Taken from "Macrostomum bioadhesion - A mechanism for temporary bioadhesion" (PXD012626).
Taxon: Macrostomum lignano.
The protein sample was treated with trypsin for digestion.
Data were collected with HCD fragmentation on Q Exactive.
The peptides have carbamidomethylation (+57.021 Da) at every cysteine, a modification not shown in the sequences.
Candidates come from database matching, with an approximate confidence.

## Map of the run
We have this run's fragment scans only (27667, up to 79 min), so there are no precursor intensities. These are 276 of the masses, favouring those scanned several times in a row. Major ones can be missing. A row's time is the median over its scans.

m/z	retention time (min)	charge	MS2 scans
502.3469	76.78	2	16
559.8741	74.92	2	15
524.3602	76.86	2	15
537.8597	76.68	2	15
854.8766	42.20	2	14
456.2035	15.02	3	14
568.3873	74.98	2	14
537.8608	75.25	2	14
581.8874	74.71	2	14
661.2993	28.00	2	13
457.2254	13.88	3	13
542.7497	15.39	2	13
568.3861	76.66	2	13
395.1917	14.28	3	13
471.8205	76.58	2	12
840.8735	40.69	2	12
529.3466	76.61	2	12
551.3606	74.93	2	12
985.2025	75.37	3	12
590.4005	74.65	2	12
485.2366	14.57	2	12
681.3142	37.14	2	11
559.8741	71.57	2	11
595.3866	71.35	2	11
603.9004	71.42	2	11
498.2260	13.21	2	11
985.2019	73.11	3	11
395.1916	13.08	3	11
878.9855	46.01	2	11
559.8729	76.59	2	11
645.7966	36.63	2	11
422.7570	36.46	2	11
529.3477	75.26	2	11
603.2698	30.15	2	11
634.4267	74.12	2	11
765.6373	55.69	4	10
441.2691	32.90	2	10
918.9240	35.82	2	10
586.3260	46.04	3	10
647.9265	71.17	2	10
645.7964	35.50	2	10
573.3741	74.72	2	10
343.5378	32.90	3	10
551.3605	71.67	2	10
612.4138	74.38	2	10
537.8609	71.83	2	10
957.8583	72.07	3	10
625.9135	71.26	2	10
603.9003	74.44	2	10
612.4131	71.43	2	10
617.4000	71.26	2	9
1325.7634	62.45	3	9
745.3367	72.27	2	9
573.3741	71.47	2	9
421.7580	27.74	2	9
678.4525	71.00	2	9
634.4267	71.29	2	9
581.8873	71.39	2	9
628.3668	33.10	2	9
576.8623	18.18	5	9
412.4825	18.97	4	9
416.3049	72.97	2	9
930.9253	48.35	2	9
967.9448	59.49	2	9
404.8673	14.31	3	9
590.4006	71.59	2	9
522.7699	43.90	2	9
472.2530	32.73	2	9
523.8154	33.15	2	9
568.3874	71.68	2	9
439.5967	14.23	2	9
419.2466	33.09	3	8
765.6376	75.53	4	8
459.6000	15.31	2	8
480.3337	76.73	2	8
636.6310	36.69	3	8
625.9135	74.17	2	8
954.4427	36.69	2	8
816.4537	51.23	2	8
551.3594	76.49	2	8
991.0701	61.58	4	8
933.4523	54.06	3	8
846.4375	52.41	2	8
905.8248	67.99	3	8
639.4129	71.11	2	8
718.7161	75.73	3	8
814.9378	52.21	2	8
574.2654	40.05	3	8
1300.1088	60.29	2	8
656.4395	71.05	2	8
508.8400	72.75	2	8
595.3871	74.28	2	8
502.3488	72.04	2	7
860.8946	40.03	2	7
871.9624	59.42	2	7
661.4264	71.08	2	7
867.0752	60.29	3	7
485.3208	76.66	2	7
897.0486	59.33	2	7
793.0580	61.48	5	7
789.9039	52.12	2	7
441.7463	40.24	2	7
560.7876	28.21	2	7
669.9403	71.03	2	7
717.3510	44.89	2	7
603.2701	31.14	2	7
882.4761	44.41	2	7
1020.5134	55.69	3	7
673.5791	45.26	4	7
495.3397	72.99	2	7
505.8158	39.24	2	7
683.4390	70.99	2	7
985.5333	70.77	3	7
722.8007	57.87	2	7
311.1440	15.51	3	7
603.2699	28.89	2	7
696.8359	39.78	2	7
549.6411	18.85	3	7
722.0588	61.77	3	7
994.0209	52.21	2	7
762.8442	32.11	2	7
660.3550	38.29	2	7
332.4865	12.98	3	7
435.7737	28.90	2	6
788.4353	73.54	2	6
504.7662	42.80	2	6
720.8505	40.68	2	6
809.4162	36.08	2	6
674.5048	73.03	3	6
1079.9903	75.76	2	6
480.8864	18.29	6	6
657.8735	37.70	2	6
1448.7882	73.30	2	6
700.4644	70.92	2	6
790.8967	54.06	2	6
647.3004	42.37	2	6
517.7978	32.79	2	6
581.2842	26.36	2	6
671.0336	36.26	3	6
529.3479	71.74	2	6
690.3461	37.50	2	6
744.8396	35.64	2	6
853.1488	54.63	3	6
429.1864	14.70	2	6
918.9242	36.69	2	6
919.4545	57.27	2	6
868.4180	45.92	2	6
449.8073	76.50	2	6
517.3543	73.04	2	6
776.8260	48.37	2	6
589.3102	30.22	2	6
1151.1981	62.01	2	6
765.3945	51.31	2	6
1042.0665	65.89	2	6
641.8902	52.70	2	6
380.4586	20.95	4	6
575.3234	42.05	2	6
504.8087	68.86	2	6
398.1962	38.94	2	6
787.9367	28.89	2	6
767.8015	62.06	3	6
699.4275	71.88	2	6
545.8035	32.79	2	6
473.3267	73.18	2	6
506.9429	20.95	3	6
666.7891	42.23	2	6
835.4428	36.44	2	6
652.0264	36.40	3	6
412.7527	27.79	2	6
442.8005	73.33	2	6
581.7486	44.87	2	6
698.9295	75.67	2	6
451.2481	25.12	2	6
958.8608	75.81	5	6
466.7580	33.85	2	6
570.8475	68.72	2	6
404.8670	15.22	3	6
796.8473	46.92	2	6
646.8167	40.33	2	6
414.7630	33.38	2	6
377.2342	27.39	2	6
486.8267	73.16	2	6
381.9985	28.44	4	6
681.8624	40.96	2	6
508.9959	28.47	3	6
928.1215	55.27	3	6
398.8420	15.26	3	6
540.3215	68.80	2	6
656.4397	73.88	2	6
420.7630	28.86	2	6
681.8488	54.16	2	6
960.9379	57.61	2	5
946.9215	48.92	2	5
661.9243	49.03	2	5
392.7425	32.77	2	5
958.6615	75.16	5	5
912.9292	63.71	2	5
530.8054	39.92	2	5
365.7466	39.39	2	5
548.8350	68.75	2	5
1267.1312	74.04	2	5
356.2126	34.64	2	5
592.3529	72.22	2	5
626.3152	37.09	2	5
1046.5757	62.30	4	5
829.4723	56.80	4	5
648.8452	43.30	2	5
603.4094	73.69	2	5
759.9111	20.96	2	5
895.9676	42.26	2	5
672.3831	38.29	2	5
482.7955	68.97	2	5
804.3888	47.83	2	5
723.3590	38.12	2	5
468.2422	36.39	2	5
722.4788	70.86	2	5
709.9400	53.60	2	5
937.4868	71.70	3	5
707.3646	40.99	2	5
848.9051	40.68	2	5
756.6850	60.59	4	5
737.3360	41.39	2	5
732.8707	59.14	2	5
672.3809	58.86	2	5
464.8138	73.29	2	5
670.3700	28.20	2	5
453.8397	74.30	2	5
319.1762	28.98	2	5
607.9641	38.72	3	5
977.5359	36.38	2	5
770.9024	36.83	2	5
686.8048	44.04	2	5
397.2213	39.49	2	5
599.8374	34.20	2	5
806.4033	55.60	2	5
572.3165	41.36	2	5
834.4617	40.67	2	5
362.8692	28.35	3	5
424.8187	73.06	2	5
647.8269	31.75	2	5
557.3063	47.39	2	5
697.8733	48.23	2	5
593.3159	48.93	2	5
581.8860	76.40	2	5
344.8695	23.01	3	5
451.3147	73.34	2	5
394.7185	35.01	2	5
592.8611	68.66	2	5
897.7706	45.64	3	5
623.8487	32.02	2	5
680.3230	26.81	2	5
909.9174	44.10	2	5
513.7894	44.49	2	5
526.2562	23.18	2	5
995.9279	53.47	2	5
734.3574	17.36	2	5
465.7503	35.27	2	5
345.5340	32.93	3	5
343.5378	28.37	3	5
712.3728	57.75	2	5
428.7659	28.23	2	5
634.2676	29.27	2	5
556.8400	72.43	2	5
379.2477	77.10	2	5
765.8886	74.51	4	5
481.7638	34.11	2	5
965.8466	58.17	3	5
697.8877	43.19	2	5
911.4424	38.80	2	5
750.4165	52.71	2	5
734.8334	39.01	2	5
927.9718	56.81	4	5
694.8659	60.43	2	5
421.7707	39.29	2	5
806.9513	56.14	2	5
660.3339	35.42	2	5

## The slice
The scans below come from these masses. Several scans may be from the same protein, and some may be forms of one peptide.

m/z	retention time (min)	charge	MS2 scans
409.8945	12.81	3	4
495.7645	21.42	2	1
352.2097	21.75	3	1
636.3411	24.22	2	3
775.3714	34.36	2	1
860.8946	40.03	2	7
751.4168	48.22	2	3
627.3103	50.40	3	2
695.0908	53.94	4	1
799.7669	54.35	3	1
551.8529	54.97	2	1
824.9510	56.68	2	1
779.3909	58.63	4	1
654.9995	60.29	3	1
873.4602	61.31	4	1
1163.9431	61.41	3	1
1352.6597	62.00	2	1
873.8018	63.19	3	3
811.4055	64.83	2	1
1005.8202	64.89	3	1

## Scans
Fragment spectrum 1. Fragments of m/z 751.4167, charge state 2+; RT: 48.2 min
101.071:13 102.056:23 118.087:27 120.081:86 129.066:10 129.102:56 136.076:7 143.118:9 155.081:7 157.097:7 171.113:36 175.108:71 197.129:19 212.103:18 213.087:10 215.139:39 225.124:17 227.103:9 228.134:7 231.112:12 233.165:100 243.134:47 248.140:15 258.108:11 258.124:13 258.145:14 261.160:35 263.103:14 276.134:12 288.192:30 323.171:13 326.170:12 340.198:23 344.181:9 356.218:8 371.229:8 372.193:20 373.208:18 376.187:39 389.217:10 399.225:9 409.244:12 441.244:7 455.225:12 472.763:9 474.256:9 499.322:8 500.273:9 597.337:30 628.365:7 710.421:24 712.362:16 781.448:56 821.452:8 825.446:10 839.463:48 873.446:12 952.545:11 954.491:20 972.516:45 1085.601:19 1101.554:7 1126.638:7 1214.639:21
Candidate: LFDPNKTGVIELGV [0.99]
From: EF-hand domain-containing protein (A0A1I8GCD0)
Labelled peaks:
102.056: immonium E
118.087: y1
120.081: immonium F
157.097: y2-H2O
175.108: y2
233.165: a2
258.145: int TGV
261.160: b2
288.192: y3
340.198: int PNK
356.218: int IEL
371.229: int TGVI
376.187: b3
399.225: y4-H2O
441.244: int PNKT
455.225: b4-H2O
597.337: int PNKTGV
873.446: b8
972.516: b9
1085.601: b10
1126.638: y11
1214.639: b11

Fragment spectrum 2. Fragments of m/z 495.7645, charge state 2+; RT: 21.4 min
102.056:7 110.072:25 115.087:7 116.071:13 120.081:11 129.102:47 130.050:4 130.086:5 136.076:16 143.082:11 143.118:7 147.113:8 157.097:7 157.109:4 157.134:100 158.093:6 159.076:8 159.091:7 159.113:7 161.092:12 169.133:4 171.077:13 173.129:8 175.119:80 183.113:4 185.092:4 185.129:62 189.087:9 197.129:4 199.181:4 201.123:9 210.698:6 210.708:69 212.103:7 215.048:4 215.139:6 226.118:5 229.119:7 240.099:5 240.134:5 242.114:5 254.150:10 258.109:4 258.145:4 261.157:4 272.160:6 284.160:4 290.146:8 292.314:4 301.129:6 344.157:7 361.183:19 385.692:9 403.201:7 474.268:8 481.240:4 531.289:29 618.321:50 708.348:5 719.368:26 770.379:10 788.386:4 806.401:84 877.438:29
Candidate: LASTSGLADR [0.99]
From: AMOP domain-containing protein (BOX15_Mlig017972g2, A0A267DMC0)
Labelled peaks:
157.109: y1-H2O
157.134: a2
158.093: y1-NH3
159.076: int AS
161.092: int ST-CO
171.077: int ST-H2O
175.119: y1
185.129: b2
189.087: int ST
240.134: int SGL-H2O
254.150: b3-H2O
258.145: int SGL
272.160: b3
290.146: y2
344.157: y3-NH3
361.183: y3
474.268: y4
531.289: y5
618.321: y6
719.368: y7
788.386: y8-H2O
806.401: y8
877.438: y9

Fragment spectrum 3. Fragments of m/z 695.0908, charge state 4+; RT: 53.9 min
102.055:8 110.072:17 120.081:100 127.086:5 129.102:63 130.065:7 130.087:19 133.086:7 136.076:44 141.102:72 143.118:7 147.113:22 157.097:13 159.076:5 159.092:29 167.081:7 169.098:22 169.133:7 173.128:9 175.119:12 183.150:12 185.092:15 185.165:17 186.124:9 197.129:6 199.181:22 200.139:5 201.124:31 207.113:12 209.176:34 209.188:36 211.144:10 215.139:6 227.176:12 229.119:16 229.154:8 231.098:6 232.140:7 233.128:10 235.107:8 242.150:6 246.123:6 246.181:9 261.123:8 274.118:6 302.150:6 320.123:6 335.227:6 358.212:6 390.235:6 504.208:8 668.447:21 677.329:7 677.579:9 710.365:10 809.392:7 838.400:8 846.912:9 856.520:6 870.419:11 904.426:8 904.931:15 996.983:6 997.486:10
Candidate: APPSFGDLGKDASDLFSRDYTFGSVK [0.90]
From: Uncharacterized protein (BOX15_Mlig009193g1, A0A267G065)
Labelled peaks:
120.081: immonium F
129.102: y1-H2O
130.087: y1-NH3
136.076: immonium Y
141.102: a2
147.113: y1
169.098: b2
229.154: y2-NH3
246.181: y2
320.123: int FGD
390.235: y4
504.208: int PSFGD
677.329: y25(4+)
677.579: y25(4+) iso1
710.365: y12(2+)
838.400: y15-NH3(2+)
846.912: y15(2+)
870.419: y24(3+)
904.426: y16(2+)
904.931: y16(2+) iso1
996.983: y18(2+)
997.486: y18(2+) iso1

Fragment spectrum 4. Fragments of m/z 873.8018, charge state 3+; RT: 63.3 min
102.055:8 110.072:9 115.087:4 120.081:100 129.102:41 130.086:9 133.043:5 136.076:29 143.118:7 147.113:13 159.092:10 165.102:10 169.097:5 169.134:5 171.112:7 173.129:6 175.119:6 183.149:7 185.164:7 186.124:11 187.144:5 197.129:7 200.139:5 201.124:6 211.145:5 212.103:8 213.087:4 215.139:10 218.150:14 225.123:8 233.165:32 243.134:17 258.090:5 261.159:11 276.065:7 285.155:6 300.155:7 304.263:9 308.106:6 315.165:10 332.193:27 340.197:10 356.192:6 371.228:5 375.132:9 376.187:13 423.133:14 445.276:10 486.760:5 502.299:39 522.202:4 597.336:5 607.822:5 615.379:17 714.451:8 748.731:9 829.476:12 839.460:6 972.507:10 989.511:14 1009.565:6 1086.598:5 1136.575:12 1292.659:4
Compared with scan 1, the neutral mass is about 1117.56 Da heavier. Shared peaks include that scan's b2, b3 and b9. Shifted by that mass: scan 1's y2 to 1292.659 (y12 here).
Candidate: LFDPNKTGVIELGVFCDVLGLNAK [0.99]
From: EF-hand domain-containing protein (A0A1I8GCD0)
Labelled peaks:
102.055: immonium E
120.081: immonium F
129.102: y1-H2O
130.086: y1-NH3
133.043: immonium C(cam)
143.118: int LG-CO
147.113: y1
171.112: int LG
200.139: y2-H2O
201.124: y2-NH3
212.103: int PN
213.087: int DP
215.139: int IE-CO
218.150: y2
225.123: int IE-H2O
233.165: a2
243.134: int IE
261.159: b2
276.065: int CD
285.155: int GLN
300.155: int ELG
308.106: int FC
315.165: y3-NH3
332.193: y3
340.197: int PNK
356.192: int GLNA
371.228: int TGVI
375.132: int CDV
376.187: b3
423.133: int FCD
445.276: y4
486.760: b9(2+)
502.299: y5
522.202: int VFCD
597.336: int PNKTGV
607.822: b11(2+)
615.379: y6
714.451: y7
829.476: y8
972.507: b9
989.511: y9
1136.575: y10
1292.659: y12

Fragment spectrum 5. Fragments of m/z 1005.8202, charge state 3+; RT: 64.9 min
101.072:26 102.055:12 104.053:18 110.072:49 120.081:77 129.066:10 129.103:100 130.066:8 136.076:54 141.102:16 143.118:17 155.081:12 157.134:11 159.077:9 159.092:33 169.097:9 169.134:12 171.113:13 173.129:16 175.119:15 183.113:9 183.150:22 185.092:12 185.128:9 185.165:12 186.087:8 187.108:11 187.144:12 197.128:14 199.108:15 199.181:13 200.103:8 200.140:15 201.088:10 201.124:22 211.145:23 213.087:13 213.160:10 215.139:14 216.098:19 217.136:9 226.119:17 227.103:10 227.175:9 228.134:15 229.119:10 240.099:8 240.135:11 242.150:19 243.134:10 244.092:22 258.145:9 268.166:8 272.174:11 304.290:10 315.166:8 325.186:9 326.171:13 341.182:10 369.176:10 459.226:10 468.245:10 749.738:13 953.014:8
Candidate: unknown

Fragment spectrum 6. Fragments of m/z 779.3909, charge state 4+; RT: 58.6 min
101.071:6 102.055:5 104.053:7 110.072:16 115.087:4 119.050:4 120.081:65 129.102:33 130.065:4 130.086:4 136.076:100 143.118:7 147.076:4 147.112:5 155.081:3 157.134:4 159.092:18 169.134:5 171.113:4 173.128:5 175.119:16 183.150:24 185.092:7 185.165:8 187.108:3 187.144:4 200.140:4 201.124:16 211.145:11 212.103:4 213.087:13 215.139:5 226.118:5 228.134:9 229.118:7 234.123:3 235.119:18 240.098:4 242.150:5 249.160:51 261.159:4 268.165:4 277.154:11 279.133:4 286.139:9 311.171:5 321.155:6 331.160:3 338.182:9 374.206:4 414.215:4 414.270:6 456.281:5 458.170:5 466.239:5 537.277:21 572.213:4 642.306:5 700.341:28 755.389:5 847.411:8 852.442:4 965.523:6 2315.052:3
Candidate: IYPLPHMYIIKDLVPDMNNFYAQYR [0.90]
From: Succinate dehydrogenase [ubiquinone] iron-sulfur subunit, mitochondrial (A0A1I8JFW3)
Labelled peaks:
101.071: immonium Q
104.053: immonium M
110.072: immonium H
120.081: immonium F
136.076: immonium Y
175.119: y1
183.150: int PL-CO
185.092: int PD-CO
201.124: int DL-CO
211.145: int PL
213.087: int PD
229.118: int DL
235.119: int PH
249.160: a2
277.154: b2
321.155: y2-NH3
338.182: y2
374.206: b3
456.281: int KDLV
458.170: int PDMN
466.239: y3
537.277: y4
572.213: int PDMNN
642.306: int PHMYI
700.341: y5
755.389: int PHMYII
847.411: y6
852.442: b7

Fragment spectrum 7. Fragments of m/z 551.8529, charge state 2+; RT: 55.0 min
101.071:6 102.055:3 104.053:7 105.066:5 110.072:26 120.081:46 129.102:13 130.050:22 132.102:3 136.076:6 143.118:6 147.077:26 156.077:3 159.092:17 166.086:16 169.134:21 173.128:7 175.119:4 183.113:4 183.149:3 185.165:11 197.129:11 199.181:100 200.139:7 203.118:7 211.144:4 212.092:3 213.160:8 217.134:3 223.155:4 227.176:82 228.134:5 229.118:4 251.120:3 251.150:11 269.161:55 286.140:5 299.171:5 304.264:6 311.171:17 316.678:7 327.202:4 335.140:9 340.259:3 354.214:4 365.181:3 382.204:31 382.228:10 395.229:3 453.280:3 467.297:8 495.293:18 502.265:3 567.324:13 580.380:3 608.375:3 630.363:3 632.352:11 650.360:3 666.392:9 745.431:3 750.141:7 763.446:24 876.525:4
Candidate: LLLPVNAIHL [0.99]
From: Similar to (A0A1I8H186)
Labelled peaks:
110.072: immonium H
132.102: y1
169.134: int PV-CO
183.149: int LP-CO
197.129: int PV
199.181: a2
211.144: int LP
227.176: b2
251.150: y2-H2O
269.161: y2
299.171: int NAI
311.171: int PVN
340.259: b3
382.228: y7(2+)
453.280: y4
495.293: int PVNAI
567.324: y5
632.352: int PVNAIH
666.392: y6
763.446: y7
876.525: y8

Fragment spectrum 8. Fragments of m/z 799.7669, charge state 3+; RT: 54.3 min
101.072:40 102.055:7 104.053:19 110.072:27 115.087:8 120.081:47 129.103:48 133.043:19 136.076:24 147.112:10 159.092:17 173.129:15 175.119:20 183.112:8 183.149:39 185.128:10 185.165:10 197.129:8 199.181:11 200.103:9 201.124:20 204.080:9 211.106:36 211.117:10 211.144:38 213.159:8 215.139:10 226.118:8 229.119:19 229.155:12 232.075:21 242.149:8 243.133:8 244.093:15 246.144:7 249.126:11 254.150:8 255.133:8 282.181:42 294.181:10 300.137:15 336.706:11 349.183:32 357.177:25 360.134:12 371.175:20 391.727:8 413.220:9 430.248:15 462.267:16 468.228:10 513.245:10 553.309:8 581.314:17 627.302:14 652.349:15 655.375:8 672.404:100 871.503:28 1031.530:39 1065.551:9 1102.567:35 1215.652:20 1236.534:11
Candidate: IDQPLTAGSSLVLACAQPLLSSR [0.90]
From: AMOP domain-containing protein (BOX15_Mlig017972g2, A0A267DMC0)
Labelled peaks:
101.072: immonium Q
133.043: immonium C(cam)
175.119: y1
201.124: a2
211.106: b2-H2O
229.119: b2
336.706: y6(2+)
349.183: y3
357.177: b3
360.134: int CAQ
391.727: y7-H2O(2+)
462.267: y4
655.375: y6-NH3
672.404: y6
871.503: y8
1031.530: y9
1065.551: b11-H2O
1102.567: y10
1215.652: y11

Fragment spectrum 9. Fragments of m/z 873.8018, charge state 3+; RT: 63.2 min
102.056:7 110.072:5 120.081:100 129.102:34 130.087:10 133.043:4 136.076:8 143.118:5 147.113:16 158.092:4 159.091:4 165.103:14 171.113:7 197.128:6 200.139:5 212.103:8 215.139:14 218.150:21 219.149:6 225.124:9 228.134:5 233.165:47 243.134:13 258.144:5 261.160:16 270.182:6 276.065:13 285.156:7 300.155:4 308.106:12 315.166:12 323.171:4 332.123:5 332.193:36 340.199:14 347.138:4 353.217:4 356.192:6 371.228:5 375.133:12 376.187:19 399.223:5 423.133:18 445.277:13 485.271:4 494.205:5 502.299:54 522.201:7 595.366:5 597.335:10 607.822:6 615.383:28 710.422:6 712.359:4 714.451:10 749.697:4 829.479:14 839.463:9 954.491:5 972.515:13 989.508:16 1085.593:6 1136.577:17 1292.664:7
The same precursor as scan 4 and at about the same time. The peaks in common include that scan's y4, y5, y6, y7, y8, y9, y10 and y12.
Candidate: LFDPNKTGVIELGVFCDVLGLNAK [0.99]
From: EF-hand domain-containing protein (A0A1I8GCD0)
Labelled peaks:
102.056: immonium E
120.081: immonium F
129.102: y1-H2O
130.087: y1-NH3
133.043: immonium C(cam)
143.118: int LG-CO
147.113: y1
171.113: int LG
200.139: y2-H2O
212.103: int PN
215.139: int IE-CO
218.150: y2
225.124: int IE-H2O
228.134: int LN
233.165: a2
243.134: int IE
258.144: int TGV
261.160: b2
270.182: int GVI
276.065: int CD
285.156: int GLN
300.155: int ELG
308.106: int FC
315.166: y3-NH3
332.193: y3
340.199: int PNK
356.192: int GLNA
371.228: int TGVI
375.133: int CDV
376.187: b3
399.223: int GVIE
423.133: int FCD
445.277: y4
485.271: y5-NH3
502.299: y5
522.201: int VFCD
597.335: int PNKTGV
607.822: b11(2+)
615.383: y6
714.451: y7
829.479: y8
972.515: b9
989.508: y9
1085.593: b10
1136.577: y10
1292.664: y12

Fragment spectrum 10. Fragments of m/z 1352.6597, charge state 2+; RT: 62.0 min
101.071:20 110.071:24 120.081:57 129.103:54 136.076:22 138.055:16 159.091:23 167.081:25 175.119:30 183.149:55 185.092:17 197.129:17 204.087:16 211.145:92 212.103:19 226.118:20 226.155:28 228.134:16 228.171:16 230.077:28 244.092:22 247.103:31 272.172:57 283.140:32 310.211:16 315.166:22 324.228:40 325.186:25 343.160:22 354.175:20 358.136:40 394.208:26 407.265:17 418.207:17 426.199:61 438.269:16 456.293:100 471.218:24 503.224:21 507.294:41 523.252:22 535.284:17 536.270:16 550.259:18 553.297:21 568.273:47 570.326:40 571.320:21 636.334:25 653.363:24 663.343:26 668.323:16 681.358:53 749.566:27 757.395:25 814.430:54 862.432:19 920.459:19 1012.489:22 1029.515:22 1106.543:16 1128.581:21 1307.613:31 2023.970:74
Candidate: GGDQPLLPGQASYLSNWYWDALPR [0.99]
From: AMOP domain-containing protein (BOX15_Mlig017972g2, A0A267DMC0)
Labelled peaks:
101.071: immonium Q
136.076: immonium Y
159.091: immonium W
175.119: y1
230.077: b3
272.172: y2
283.140: int PGQ
315.166: int LSN
324.228: int PLL
354.175: int PGQA
358.136: b4
456.293: y4
550.259: b6-H2O
568.273: b6
571.320: y5
653.363: a7
663.343: b7-H2O
681.358: b7
757.395: y6
920.459: y7
1012.489: y17(2+)
1106.543: y8
1307.613: y10
2023.970: y17

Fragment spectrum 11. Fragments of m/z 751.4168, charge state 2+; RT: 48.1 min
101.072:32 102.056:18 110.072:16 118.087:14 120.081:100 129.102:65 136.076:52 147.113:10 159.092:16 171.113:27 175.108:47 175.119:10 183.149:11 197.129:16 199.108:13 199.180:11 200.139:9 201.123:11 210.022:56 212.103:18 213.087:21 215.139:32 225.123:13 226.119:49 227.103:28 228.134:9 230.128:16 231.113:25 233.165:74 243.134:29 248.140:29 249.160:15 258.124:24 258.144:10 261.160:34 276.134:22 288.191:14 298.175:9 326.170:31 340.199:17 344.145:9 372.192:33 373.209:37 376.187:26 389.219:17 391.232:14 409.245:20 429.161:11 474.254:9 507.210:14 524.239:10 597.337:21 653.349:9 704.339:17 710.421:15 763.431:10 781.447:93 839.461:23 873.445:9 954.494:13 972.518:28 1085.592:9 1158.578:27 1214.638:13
The same precursor as scan 1 and at about the same time. The peaks in common include that scan's b3, b8, b9, b10, b11, y1, y2 and y3.
Candidate: LFDPNKTGVIELGV [0.99]
From: EF-hand domain-containing protein (A0A1I8GCD0)
Labelled peaks:
102.056: immonium E
118.087: y1
120.081: immonium F
175.108: y2
233.165: a2
258.144: int TGV
261.160: b2
288.191: y3
340.199: int PNK
376.187: b3
597.337: int PNKTGV
873.445: b8
954.494: b9-H2O
972.518: b9
1085.592: b10
1214.638: b11

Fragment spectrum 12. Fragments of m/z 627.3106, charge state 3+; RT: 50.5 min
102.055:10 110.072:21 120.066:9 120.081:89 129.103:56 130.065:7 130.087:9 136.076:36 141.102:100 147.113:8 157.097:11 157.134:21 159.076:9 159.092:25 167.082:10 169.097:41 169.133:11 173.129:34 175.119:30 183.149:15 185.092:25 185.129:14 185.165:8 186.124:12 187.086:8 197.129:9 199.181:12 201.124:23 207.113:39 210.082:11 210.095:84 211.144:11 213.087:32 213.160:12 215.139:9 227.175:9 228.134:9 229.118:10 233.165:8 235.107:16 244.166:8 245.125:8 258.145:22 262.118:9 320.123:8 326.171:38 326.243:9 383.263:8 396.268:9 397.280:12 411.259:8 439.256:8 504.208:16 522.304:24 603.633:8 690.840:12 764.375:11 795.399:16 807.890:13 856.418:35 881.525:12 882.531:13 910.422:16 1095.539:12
Candidate: APPSFGDLGKDASDLFSR [0.99]
From: Uncharacterized protein (BOX15_Mlig009193g1, A0A267G065)
Labelled peaks:
120.081: immonium F
141.102: a2
169.097: b2
175.119: y1
245.125: y2-NH3
320.123: int FGD
504.208: int PSFGD
522.304: y4
603.633: y17(3+)
690.840: y13(2+)
764.375: y14(2+)
795.399: y7
807.890: y15(2+)
856.418: y16(2+)
910.422: y8
1095.539: y10

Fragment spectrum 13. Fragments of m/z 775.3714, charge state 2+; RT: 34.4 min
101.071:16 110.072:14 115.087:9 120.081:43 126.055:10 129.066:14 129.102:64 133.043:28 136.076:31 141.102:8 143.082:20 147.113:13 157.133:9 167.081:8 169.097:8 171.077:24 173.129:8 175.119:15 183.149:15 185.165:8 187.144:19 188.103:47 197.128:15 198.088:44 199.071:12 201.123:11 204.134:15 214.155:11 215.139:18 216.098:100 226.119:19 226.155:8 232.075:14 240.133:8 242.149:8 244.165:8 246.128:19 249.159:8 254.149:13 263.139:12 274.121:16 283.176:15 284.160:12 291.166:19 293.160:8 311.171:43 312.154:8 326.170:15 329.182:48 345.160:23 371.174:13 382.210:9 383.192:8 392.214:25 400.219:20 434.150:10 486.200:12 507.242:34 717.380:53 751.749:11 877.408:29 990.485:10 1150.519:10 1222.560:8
Candidate: NTLACICPIDTSGK [0.99]
From: Succinate dehydrogenase [ubiquinone] iron-sulfur subunit, mitochondrial (A0A1I8JFW3)
Labelled peaks:
129.102: y1-H2O
133.043: immonium C(cam)
147.113: y1
187.144: int TL-CO
188.103: a2
197.128: int TL-H2O
198.088: b2-H2O
199.071: b2-NH3
204.134: y2
215.139: int TL
216.098: b2
232.075: int AC
246.128: int CI-CO
274.121: int CI
291.166: y3
311.171: b3-H2O
312.154: b3-NH3
326.170: int PID
329.182: b3
345.160: int LAC
371.174: int ICP
382.210: b4-H2O
383.192: b4-NH3
392.214: y4
400.219: b4
434.150: int CIC
486.200: int CPID
507.242: y5
717.380: y7
877.408: y8
990.485: y9
1150.519: y10

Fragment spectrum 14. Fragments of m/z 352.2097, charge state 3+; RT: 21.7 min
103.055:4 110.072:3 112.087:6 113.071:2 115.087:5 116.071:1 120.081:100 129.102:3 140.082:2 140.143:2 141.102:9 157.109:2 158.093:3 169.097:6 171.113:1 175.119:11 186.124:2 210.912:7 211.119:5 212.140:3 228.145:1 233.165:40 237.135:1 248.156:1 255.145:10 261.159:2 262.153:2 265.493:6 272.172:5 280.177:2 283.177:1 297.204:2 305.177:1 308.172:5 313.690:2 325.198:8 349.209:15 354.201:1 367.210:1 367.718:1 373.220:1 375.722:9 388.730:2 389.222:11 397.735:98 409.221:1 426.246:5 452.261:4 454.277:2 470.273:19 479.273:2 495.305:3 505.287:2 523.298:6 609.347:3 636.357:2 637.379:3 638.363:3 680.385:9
Candidate: FIPARPTPR [0.99]
From: AMOP domain-containing protein (BOX15_Mlig017972g2, A0A267DMC0)
Labelled peaks:
112.087: immonium R-NH3
120.081: immonium F
141.102: int PA-CO
157.109: y1-H2O
158.093: y1-NH3
169.097: int PA
175.119: y1
228.145: int AR
233.165: a2
255.145: y2-NH3
261.159: b2
265.493: y7(3+)
272.172: y2
305.177: y5-NH3(2+)
313.690: y5(2+)
325.198: int PAR
349.209: y6(2+)
373.220: y3
388.730: y7-H2O(2+)
389.222: y7-NH3(2+)
397.735: y7(2+)
426.246: int ARPT
452.261: y4-H2O
454.277: y8(2+)
470.273: y4
523.298: int PARPT
609.347: y5-NH3
680.385: y6-NH3

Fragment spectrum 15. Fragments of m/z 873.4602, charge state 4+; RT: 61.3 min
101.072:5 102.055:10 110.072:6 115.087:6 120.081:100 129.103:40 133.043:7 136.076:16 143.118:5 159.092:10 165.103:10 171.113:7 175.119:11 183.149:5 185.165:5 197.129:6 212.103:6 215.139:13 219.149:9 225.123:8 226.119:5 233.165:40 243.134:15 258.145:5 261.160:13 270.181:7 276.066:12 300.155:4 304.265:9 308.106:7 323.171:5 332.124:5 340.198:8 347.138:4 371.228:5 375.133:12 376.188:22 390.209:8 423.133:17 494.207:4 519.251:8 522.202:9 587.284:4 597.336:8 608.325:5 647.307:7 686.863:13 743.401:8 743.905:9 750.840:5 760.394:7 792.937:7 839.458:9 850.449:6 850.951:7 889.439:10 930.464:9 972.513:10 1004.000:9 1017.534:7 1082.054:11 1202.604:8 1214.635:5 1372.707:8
Candidate: LFDPNKTGVIELGVFCDVLGLNAKEIQEQSR isolated at M+1 [0.99]
From: EF-hand domain-containing protein (A0A1I8GCD0)
Labelled peaks:
101.072: immonium Q
102.055: immonium E
120.081: immonium F
133.043: immonium C(cam)
143.118: int LG-CO
171.113: int LG
175.119: y1
212.103: int PN
215.139: int IE-CO
225.123: int IE-H2O
233.165: a2
243.134: int IE
258.145: int KE
261.160: b2
270.181: int GVI
276.066: int CD
300.155: int ELG
308.106: int FC
340.198: int PNK
371.228: int KEI
375.133: int CDV
376.188: b3
390.209: y3
423.133: int FCD
519.251: y4
522.202: int VFCD
587.284: b5
597.336: int PNKTGV
647.307: y5
686.863: y12(2+)
743.401: y13(2+)
743.905: y13(2+) iso1
760.394: y6
792.937: y14(2+)
850.449: y15(2+)
850.951: y15(2+) iso1
889.439: y7
930.464: y16(2+)
972.513: b9
1004.000: y17(2+)
1017.534: y8
1082.054: y19(2+)
1202.604: y10
1214.635: b11
1372.707: y12

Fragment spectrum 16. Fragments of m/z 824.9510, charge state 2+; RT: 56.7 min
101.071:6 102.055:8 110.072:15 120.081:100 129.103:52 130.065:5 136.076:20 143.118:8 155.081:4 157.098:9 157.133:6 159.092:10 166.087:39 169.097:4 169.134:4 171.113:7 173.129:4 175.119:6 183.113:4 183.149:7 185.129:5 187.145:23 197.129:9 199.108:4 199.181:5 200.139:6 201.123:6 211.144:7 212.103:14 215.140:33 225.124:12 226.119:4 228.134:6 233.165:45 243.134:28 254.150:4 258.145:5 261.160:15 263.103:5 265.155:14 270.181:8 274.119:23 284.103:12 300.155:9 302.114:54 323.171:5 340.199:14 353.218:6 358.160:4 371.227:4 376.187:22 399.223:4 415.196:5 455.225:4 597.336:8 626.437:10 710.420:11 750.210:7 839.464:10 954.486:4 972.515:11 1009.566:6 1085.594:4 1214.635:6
Compared with scan 11, this peptide measures about 147.07 Da heavier. Recurring here: that scan's b2, b3, b9, b10 and b11. Moved by the same mass: that scan's y1 to 265.155 (y2 here).
Candidate: LFDPNKTGVIELGVF [0.99]
From: EF-hand domain-containing protein (A0A1I8GCD0)
Labelled peaks:
102.055: immonium E
120.081: immonium F
166.087: y1
233.165: a2
258.145: int TGV
261.160: b2
265.155: y2
270.181: int GVI
300.155: int ELG
340.199: int PNK
371.227: int TGVI
376.187: b3
399.223: int GVIE
455.225: b4-H2O
597.336: int PNKTGV
972.515: b9
1085.594: b10
1214.635: b11

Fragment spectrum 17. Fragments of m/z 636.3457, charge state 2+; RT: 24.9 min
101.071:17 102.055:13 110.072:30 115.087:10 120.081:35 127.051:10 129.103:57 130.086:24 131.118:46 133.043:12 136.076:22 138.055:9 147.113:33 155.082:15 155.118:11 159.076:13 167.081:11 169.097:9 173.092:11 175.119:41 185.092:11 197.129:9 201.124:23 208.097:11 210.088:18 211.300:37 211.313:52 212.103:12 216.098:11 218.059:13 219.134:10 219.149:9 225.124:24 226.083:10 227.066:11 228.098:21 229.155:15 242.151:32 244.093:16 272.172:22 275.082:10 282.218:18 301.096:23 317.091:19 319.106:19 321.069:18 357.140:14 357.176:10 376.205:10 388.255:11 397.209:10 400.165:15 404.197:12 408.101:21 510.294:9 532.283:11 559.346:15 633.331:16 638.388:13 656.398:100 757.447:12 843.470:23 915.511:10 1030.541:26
Candidate: IQDSATPPTTLK [0.99]
From: AMOP domain-containing protein (BOX15_Mlig017972g2, A0A267DMC0)
Labelled peaks:
101.071: immonium Q
129.103: y1-H2O
130.086: y1-NH3
147.113: y1
225.124: b2-NH3
242.151: b2
357.176: b3
397.209: int TPPT
510.294: int PPTTL
559.346: y5
638.388: y6-H2O
656.398: y6
757.447: y7
915.511: y9
1030.541: y10

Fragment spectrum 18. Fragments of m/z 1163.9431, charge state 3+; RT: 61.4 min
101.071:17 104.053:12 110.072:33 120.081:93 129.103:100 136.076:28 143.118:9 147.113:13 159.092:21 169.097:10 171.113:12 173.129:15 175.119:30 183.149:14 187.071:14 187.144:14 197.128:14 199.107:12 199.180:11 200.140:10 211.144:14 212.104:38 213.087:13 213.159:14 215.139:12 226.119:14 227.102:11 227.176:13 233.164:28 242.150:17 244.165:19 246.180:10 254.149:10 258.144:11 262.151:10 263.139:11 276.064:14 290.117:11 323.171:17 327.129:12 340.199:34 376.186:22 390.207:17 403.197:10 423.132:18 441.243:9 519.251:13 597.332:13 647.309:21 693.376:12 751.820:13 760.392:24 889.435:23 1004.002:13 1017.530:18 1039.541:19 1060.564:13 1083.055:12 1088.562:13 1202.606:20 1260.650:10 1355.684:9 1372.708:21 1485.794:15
Relative to scan 4, the neutral mass is about 870.42 Da heavier. The peaks in common include scan 4's b3. Shifted by that mass: scan 4's y1 to 1017.530 (y8 here), y2 to 1088.562 (y9 here), y3 to 1202.606 (y10 here), y5 to 1372.708 (y12 here), y6 to 1485.794 (y13 here).
Candidate: LFDPNKTGVIELGVFCDVLGLNAKEIQEQSR [0.90]
From: EF-hand domain-containing protein (A0A1I8GCD0)
Labelled peaks:
101.071: immonium Q
120.081: immonium F
175.119: y1
233.164: a2
258.144: int TGV
262.151: y2
327.129: int DPN
340.199: int PNK
376.186: b3
390.207: y3
423.132: int FCD
441.243: int PNKT
519.251: y4
597.332: int PNKTGV
647.309: y5
760.392: y6
889.435: y7
1004.002: y17(2+)
1017.530: y8
1088.562: y9
1202.606: y10
1355.684: y12-NH3
1372.708: y12
1485.794: y13

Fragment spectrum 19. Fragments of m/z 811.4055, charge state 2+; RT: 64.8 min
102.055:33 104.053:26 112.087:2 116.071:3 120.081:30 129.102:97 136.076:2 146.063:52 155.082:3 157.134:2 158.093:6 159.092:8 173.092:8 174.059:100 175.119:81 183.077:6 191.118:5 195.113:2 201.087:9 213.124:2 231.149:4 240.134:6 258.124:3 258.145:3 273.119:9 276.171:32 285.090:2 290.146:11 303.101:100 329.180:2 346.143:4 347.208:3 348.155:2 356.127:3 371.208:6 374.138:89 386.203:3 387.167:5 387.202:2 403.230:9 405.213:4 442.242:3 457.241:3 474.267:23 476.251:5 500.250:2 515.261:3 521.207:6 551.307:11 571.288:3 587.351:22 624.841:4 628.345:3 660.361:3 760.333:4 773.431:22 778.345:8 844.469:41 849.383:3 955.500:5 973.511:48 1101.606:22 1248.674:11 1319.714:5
Candidate: (ac)-MEAFKEAWLAIDR [0.99]
From: EF-hand domain-containing protein (A0A1I8GCD0)
Labelled peaks:
102.055: immonium E
104.053: immonium M
112.087: immonium R-NH3
120.081: immonium F
146.063: a1
158.093: y1-NH3
159.092: immonium W
173.092: int EA-CO
174.059: b1
175.119: y1
183.077: int EA-H2O
201.087: int EA
240.134: int KE-H2O
258.124: int AW
258.145: int KE
273.119: y2-NH3
276.171: int FK
285.090: b2-H2O
290.146: y2
303.101: b2
329.180: int KEA
346.143: a3
347.208: int AFK
348.155: int EAF
356.127: b3-H2O
371.208: int AWL
374.138: b3
386.203: y3-NH3
387.167: int EAW
387.202: int FKE-H2O
403.230: y3
405.213: int FKE
442.242: int AWLA
457.241: y4-NH3
474.267: y4
476.251: int EAFK
500.250: int EAWL
515.261: int KEAW
521.207: b4
551.307: y9(2+)
587.351: y5
624.841: y10(2+)
660.361: y11(2+)
760.333: b6-H2O
773.431: y6
778.345: b6
844.469: y7
849.383: b7
955.500: y8-H2O
973.511: y8
1101.606: y9
1248.674: y10
1319.714: y11

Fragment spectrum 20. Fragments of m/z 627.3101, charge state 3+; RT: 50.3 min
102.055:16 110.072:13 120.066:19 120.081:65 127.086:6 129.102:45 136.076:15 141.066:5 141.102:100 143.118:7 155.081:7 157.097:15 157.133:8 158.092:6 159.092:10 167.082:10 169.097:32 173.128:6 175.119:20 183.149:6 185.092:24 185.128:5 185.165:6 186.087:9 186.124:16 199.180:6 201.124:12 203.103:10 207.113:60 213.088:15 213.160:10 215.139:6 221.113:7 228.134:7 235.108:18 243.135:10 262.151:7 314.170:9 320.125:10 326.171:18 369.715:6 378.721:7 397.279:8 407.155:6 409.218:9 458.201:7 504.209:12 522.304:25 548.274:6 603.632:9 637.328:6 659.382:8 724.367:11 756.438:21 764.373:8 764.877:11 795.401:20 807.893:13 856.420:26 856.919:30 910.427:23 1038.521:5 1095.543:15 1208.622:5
The same precursor as scan 12 and at about the same time. The peaks in common include that scan's y4, y7, y8, y10, y14(2+), y15(2+), y16(2+) and y17(3+).
Candidate: APPSFGDLGKDASDLFSR [0.99]
From: Uncharacterized protein (BOX15_Mlig009193g1, A0A267G065)
Labelled peaks:
120.081: immonium F
141.102: a2
157.097: int PS-CO
158.092: y1-NH3
167.082: int PS-H2O
169.097: b2
175.119: y1
185.092: int PS
186.124: int GK
207.113: int SF-CO
235.108: int SF
262.151: y2
320.125: int FGD
407.155: int SFGD
409.218: y3
504.209: int PSFGD
522.304: y4
548.274: y10(2+)
603.632: y17(3+)
637.328: y5
724.367: y6
764.373: y14(2+)
764.877: y14(2+) iso1
795.401: y7
807.893: y15(2+)
856.420: y16(2+)
856.919: y16(2+) iso1
910.427: y8
1038.521: y9
1095.543: y10
1208.622: y11

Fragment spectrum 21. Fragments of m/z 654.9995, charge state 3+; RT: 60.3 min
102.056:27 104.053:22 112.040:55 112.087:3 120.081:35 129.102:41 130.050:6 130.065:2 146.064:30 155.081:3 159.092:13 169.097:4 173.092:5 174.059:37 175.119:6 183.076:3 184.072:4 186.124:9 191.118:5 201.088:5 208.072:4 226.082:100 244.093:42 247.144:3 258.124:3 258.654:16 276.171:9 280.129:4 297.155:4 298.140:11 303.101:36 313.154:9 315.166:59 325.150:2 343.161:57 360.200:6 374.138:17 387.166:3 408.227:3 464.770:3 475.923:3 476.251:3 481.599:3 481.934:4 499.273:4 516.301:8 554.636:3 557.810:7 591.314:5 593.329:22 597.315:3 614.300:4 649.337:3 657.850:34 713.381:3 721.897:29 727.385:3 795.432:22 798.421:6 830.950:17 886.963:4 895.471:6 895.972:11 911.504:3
Relative to scan 19, the neutral mass is about 341.18 Da heavier. Shared peaks include scan 19's b1, b2, b3 and y1. Moved by the same mass, divided by the ion's charge: scan 19's y9(2+) to 721.897 (y12(2+) here), y10(2+) to 795.432 (y13(2+) here), y11(2+) to 830.950 (y14(2+) here).
Candidate: (ac)-MEAFKEAWLAIDRQGR [0.99]
From: EF-hand domain-containing protein (A0A1I8GCD0)
Labelled peaks:
102.056: immonium E
104.053: immonium M
112.087: immonium R-NH3
120.081: immonium F
146.064: a1
159.092: immonium W
173.092: int EA-CO
174.059: b1
175.119: y1
183.076: int EA-H2O
201.088: int EA
258.124: int AW
258.654: y4(2+)
276.171: int FK
303.101: b2
360.200: y3
374.138: b3
387.166: int EAW
408.227: y7(2+)
464.770: y8(2+)
476.251: int EAFK
499.273: y4-NH3
516.301: y4
557.810: y9(2+)
593.329: y10(2+)
597.315: y15(3+)
614.300: y5-NH3
657.850: y11(2+)
713.381: y12-NH3(2+)
721.897: y12(2+)
727.385: y6-NH3
795.432: y13(2+)
798.421: y7-NH3
830.950: y14(2+)
886.963: y15-NH3(2+)
895.471: y15(2+)
895.972: y15(2+) iso1
911.504: y8-NH3

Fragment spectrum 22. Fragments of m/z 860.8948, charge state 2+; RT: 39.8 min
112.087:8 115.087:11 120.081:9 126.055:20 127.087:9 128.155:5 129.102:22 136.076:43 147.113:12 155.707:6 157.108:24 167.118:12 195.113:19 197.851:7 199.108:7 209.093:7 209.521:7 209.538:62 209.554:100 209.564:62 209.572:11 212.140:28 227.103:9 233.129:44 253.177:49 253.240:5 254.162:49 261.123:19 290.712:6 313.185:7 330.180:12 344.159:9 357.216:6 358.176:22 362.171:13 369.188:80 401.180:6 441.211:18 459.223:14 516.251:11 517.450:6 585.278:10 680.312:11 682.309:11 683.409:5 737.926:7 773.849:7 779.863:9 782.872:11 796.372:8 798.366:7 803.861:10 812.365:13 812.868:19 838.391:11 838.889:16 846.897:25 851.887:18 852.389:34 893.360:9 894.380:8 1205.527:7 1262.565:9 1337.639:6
Candidate: no peptide assigned

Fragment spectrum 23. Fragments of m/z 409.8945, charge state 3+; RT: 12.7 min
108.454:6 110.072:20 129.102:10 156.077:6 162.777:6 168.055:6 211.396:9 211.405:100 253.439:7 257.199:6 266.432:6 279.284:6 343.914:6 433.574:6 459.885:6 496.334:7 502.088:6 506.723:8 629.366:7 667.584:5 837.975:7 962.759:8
Candidate: unidentified

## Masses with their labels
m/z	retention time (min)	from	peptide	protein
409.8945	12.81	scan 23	no label	-
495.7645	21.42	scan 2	LASTSGLADR	AMOP domain-containing protein (A0A267DMC0)
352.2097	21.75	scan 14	FIPARPTPR	AMOP domain-containing protein (A0A267DMC0)
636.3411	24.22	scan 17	IQDSATPPTTLK	AMOP domain-containing protein (A0A267DMC0)
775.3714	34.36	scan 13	NTLACICPIDTSGK	Succinate dehydrogenase [ubiquinone] iron-sulfur subunit, mitochondrial (A0A1I8JFW3)
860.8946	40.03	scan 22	no label	-
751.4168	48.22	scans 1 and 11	LFDPNKTGVIELGV	EF-hand domain-containing protein (A0A1I8GCD0)
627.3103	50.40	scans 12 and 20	APPSFGDLGKDASDLFSR	Uncharacterized protein (A0A267G065)
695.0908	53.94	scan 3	APPSFGDLGKDASDLFSRDYTFGSVK	Uncharacterized protein (A0A267G065)
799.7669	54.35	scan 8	IDQPLTAGSSLVLACAQPLLSSR	AMOP domain-containing protein (A0A267DMC0)
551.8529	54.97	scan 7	LLLPVNAIHL	Similar to (A0A1I8H186)
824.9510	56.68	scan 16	LFDPNKTGVIELGVF	EF-hand domain-containing protein (A0A1I8GCD0)
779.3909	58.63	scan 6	IYPLPHMYIIKDLVPDMNNFYAQYR	Succinate dehydrogenase [ubiquinone] iron-sulfur subunit, mitochondrial (A0A1I8JFW3)
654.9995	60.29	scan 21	(ac)-MEAFKEAWLAIDRQGR	EF-hand domain-containing protein (A0A1I8GCD0)
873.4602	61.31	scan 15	LFDPNKTGVIELGVFCDVLGLNAKEIQEQSR isolated at M+1	EF-hand domain-containing protein (A0A1I8GCD0)
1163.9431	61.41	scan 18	LFDPNKTGVIELGVFCDVLGLNAKEIQEQSR	EF-hand domain-containing protein (A0A1I8GCD0)
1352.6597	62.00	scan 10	GGDQPLLPGQASYLSNWYWDALPR	AMOP domain-containing protein (A0A267DMC0)
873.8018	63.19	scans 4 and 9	LFDPNKTGVIELGVFCDVLGLNAK	EF-hand domain-containing protein (A0A1I8GCD0)
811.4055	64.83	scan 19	(ac)-MEAFKEAWLAIDR	EF-hand domain-containing protein (A0A1I8GCD0)
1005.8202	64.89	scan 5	no label	-

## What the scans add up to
- Scans 1, 4, 9, 11, 15, 16, 18, 19 and 21: 6 peptides of EF-hand domain-containing protein (A0A1I8GCD0). These scans cover residues 1-16 and 44-74 of its 171 residues.
- Scans 2, 8, 10, 14 and 17: 5 peptides of AMOP domain-containing protein (BOX15_Mlig017972g2, A0A267DMC0). These scans cover residues 211-220, 447-458, 607-630, 647-655 and 970-992 of its 1213 residues.
- Scans 3, 12 and 20: 2 peptides of Uncharacterized protein (BOX15_Mlig009193g1, A0A267G065). These scans cover residues 2-27 of its 282 residues.
- Scans 6 and 13: 2 peptides of Succinate dehydrogenase [ubiquinone] iron-sulfur subunit, mitochondrial (A0A1I8JFW3). These scans cover residues 106-119 and 123-147 of its 284 residues.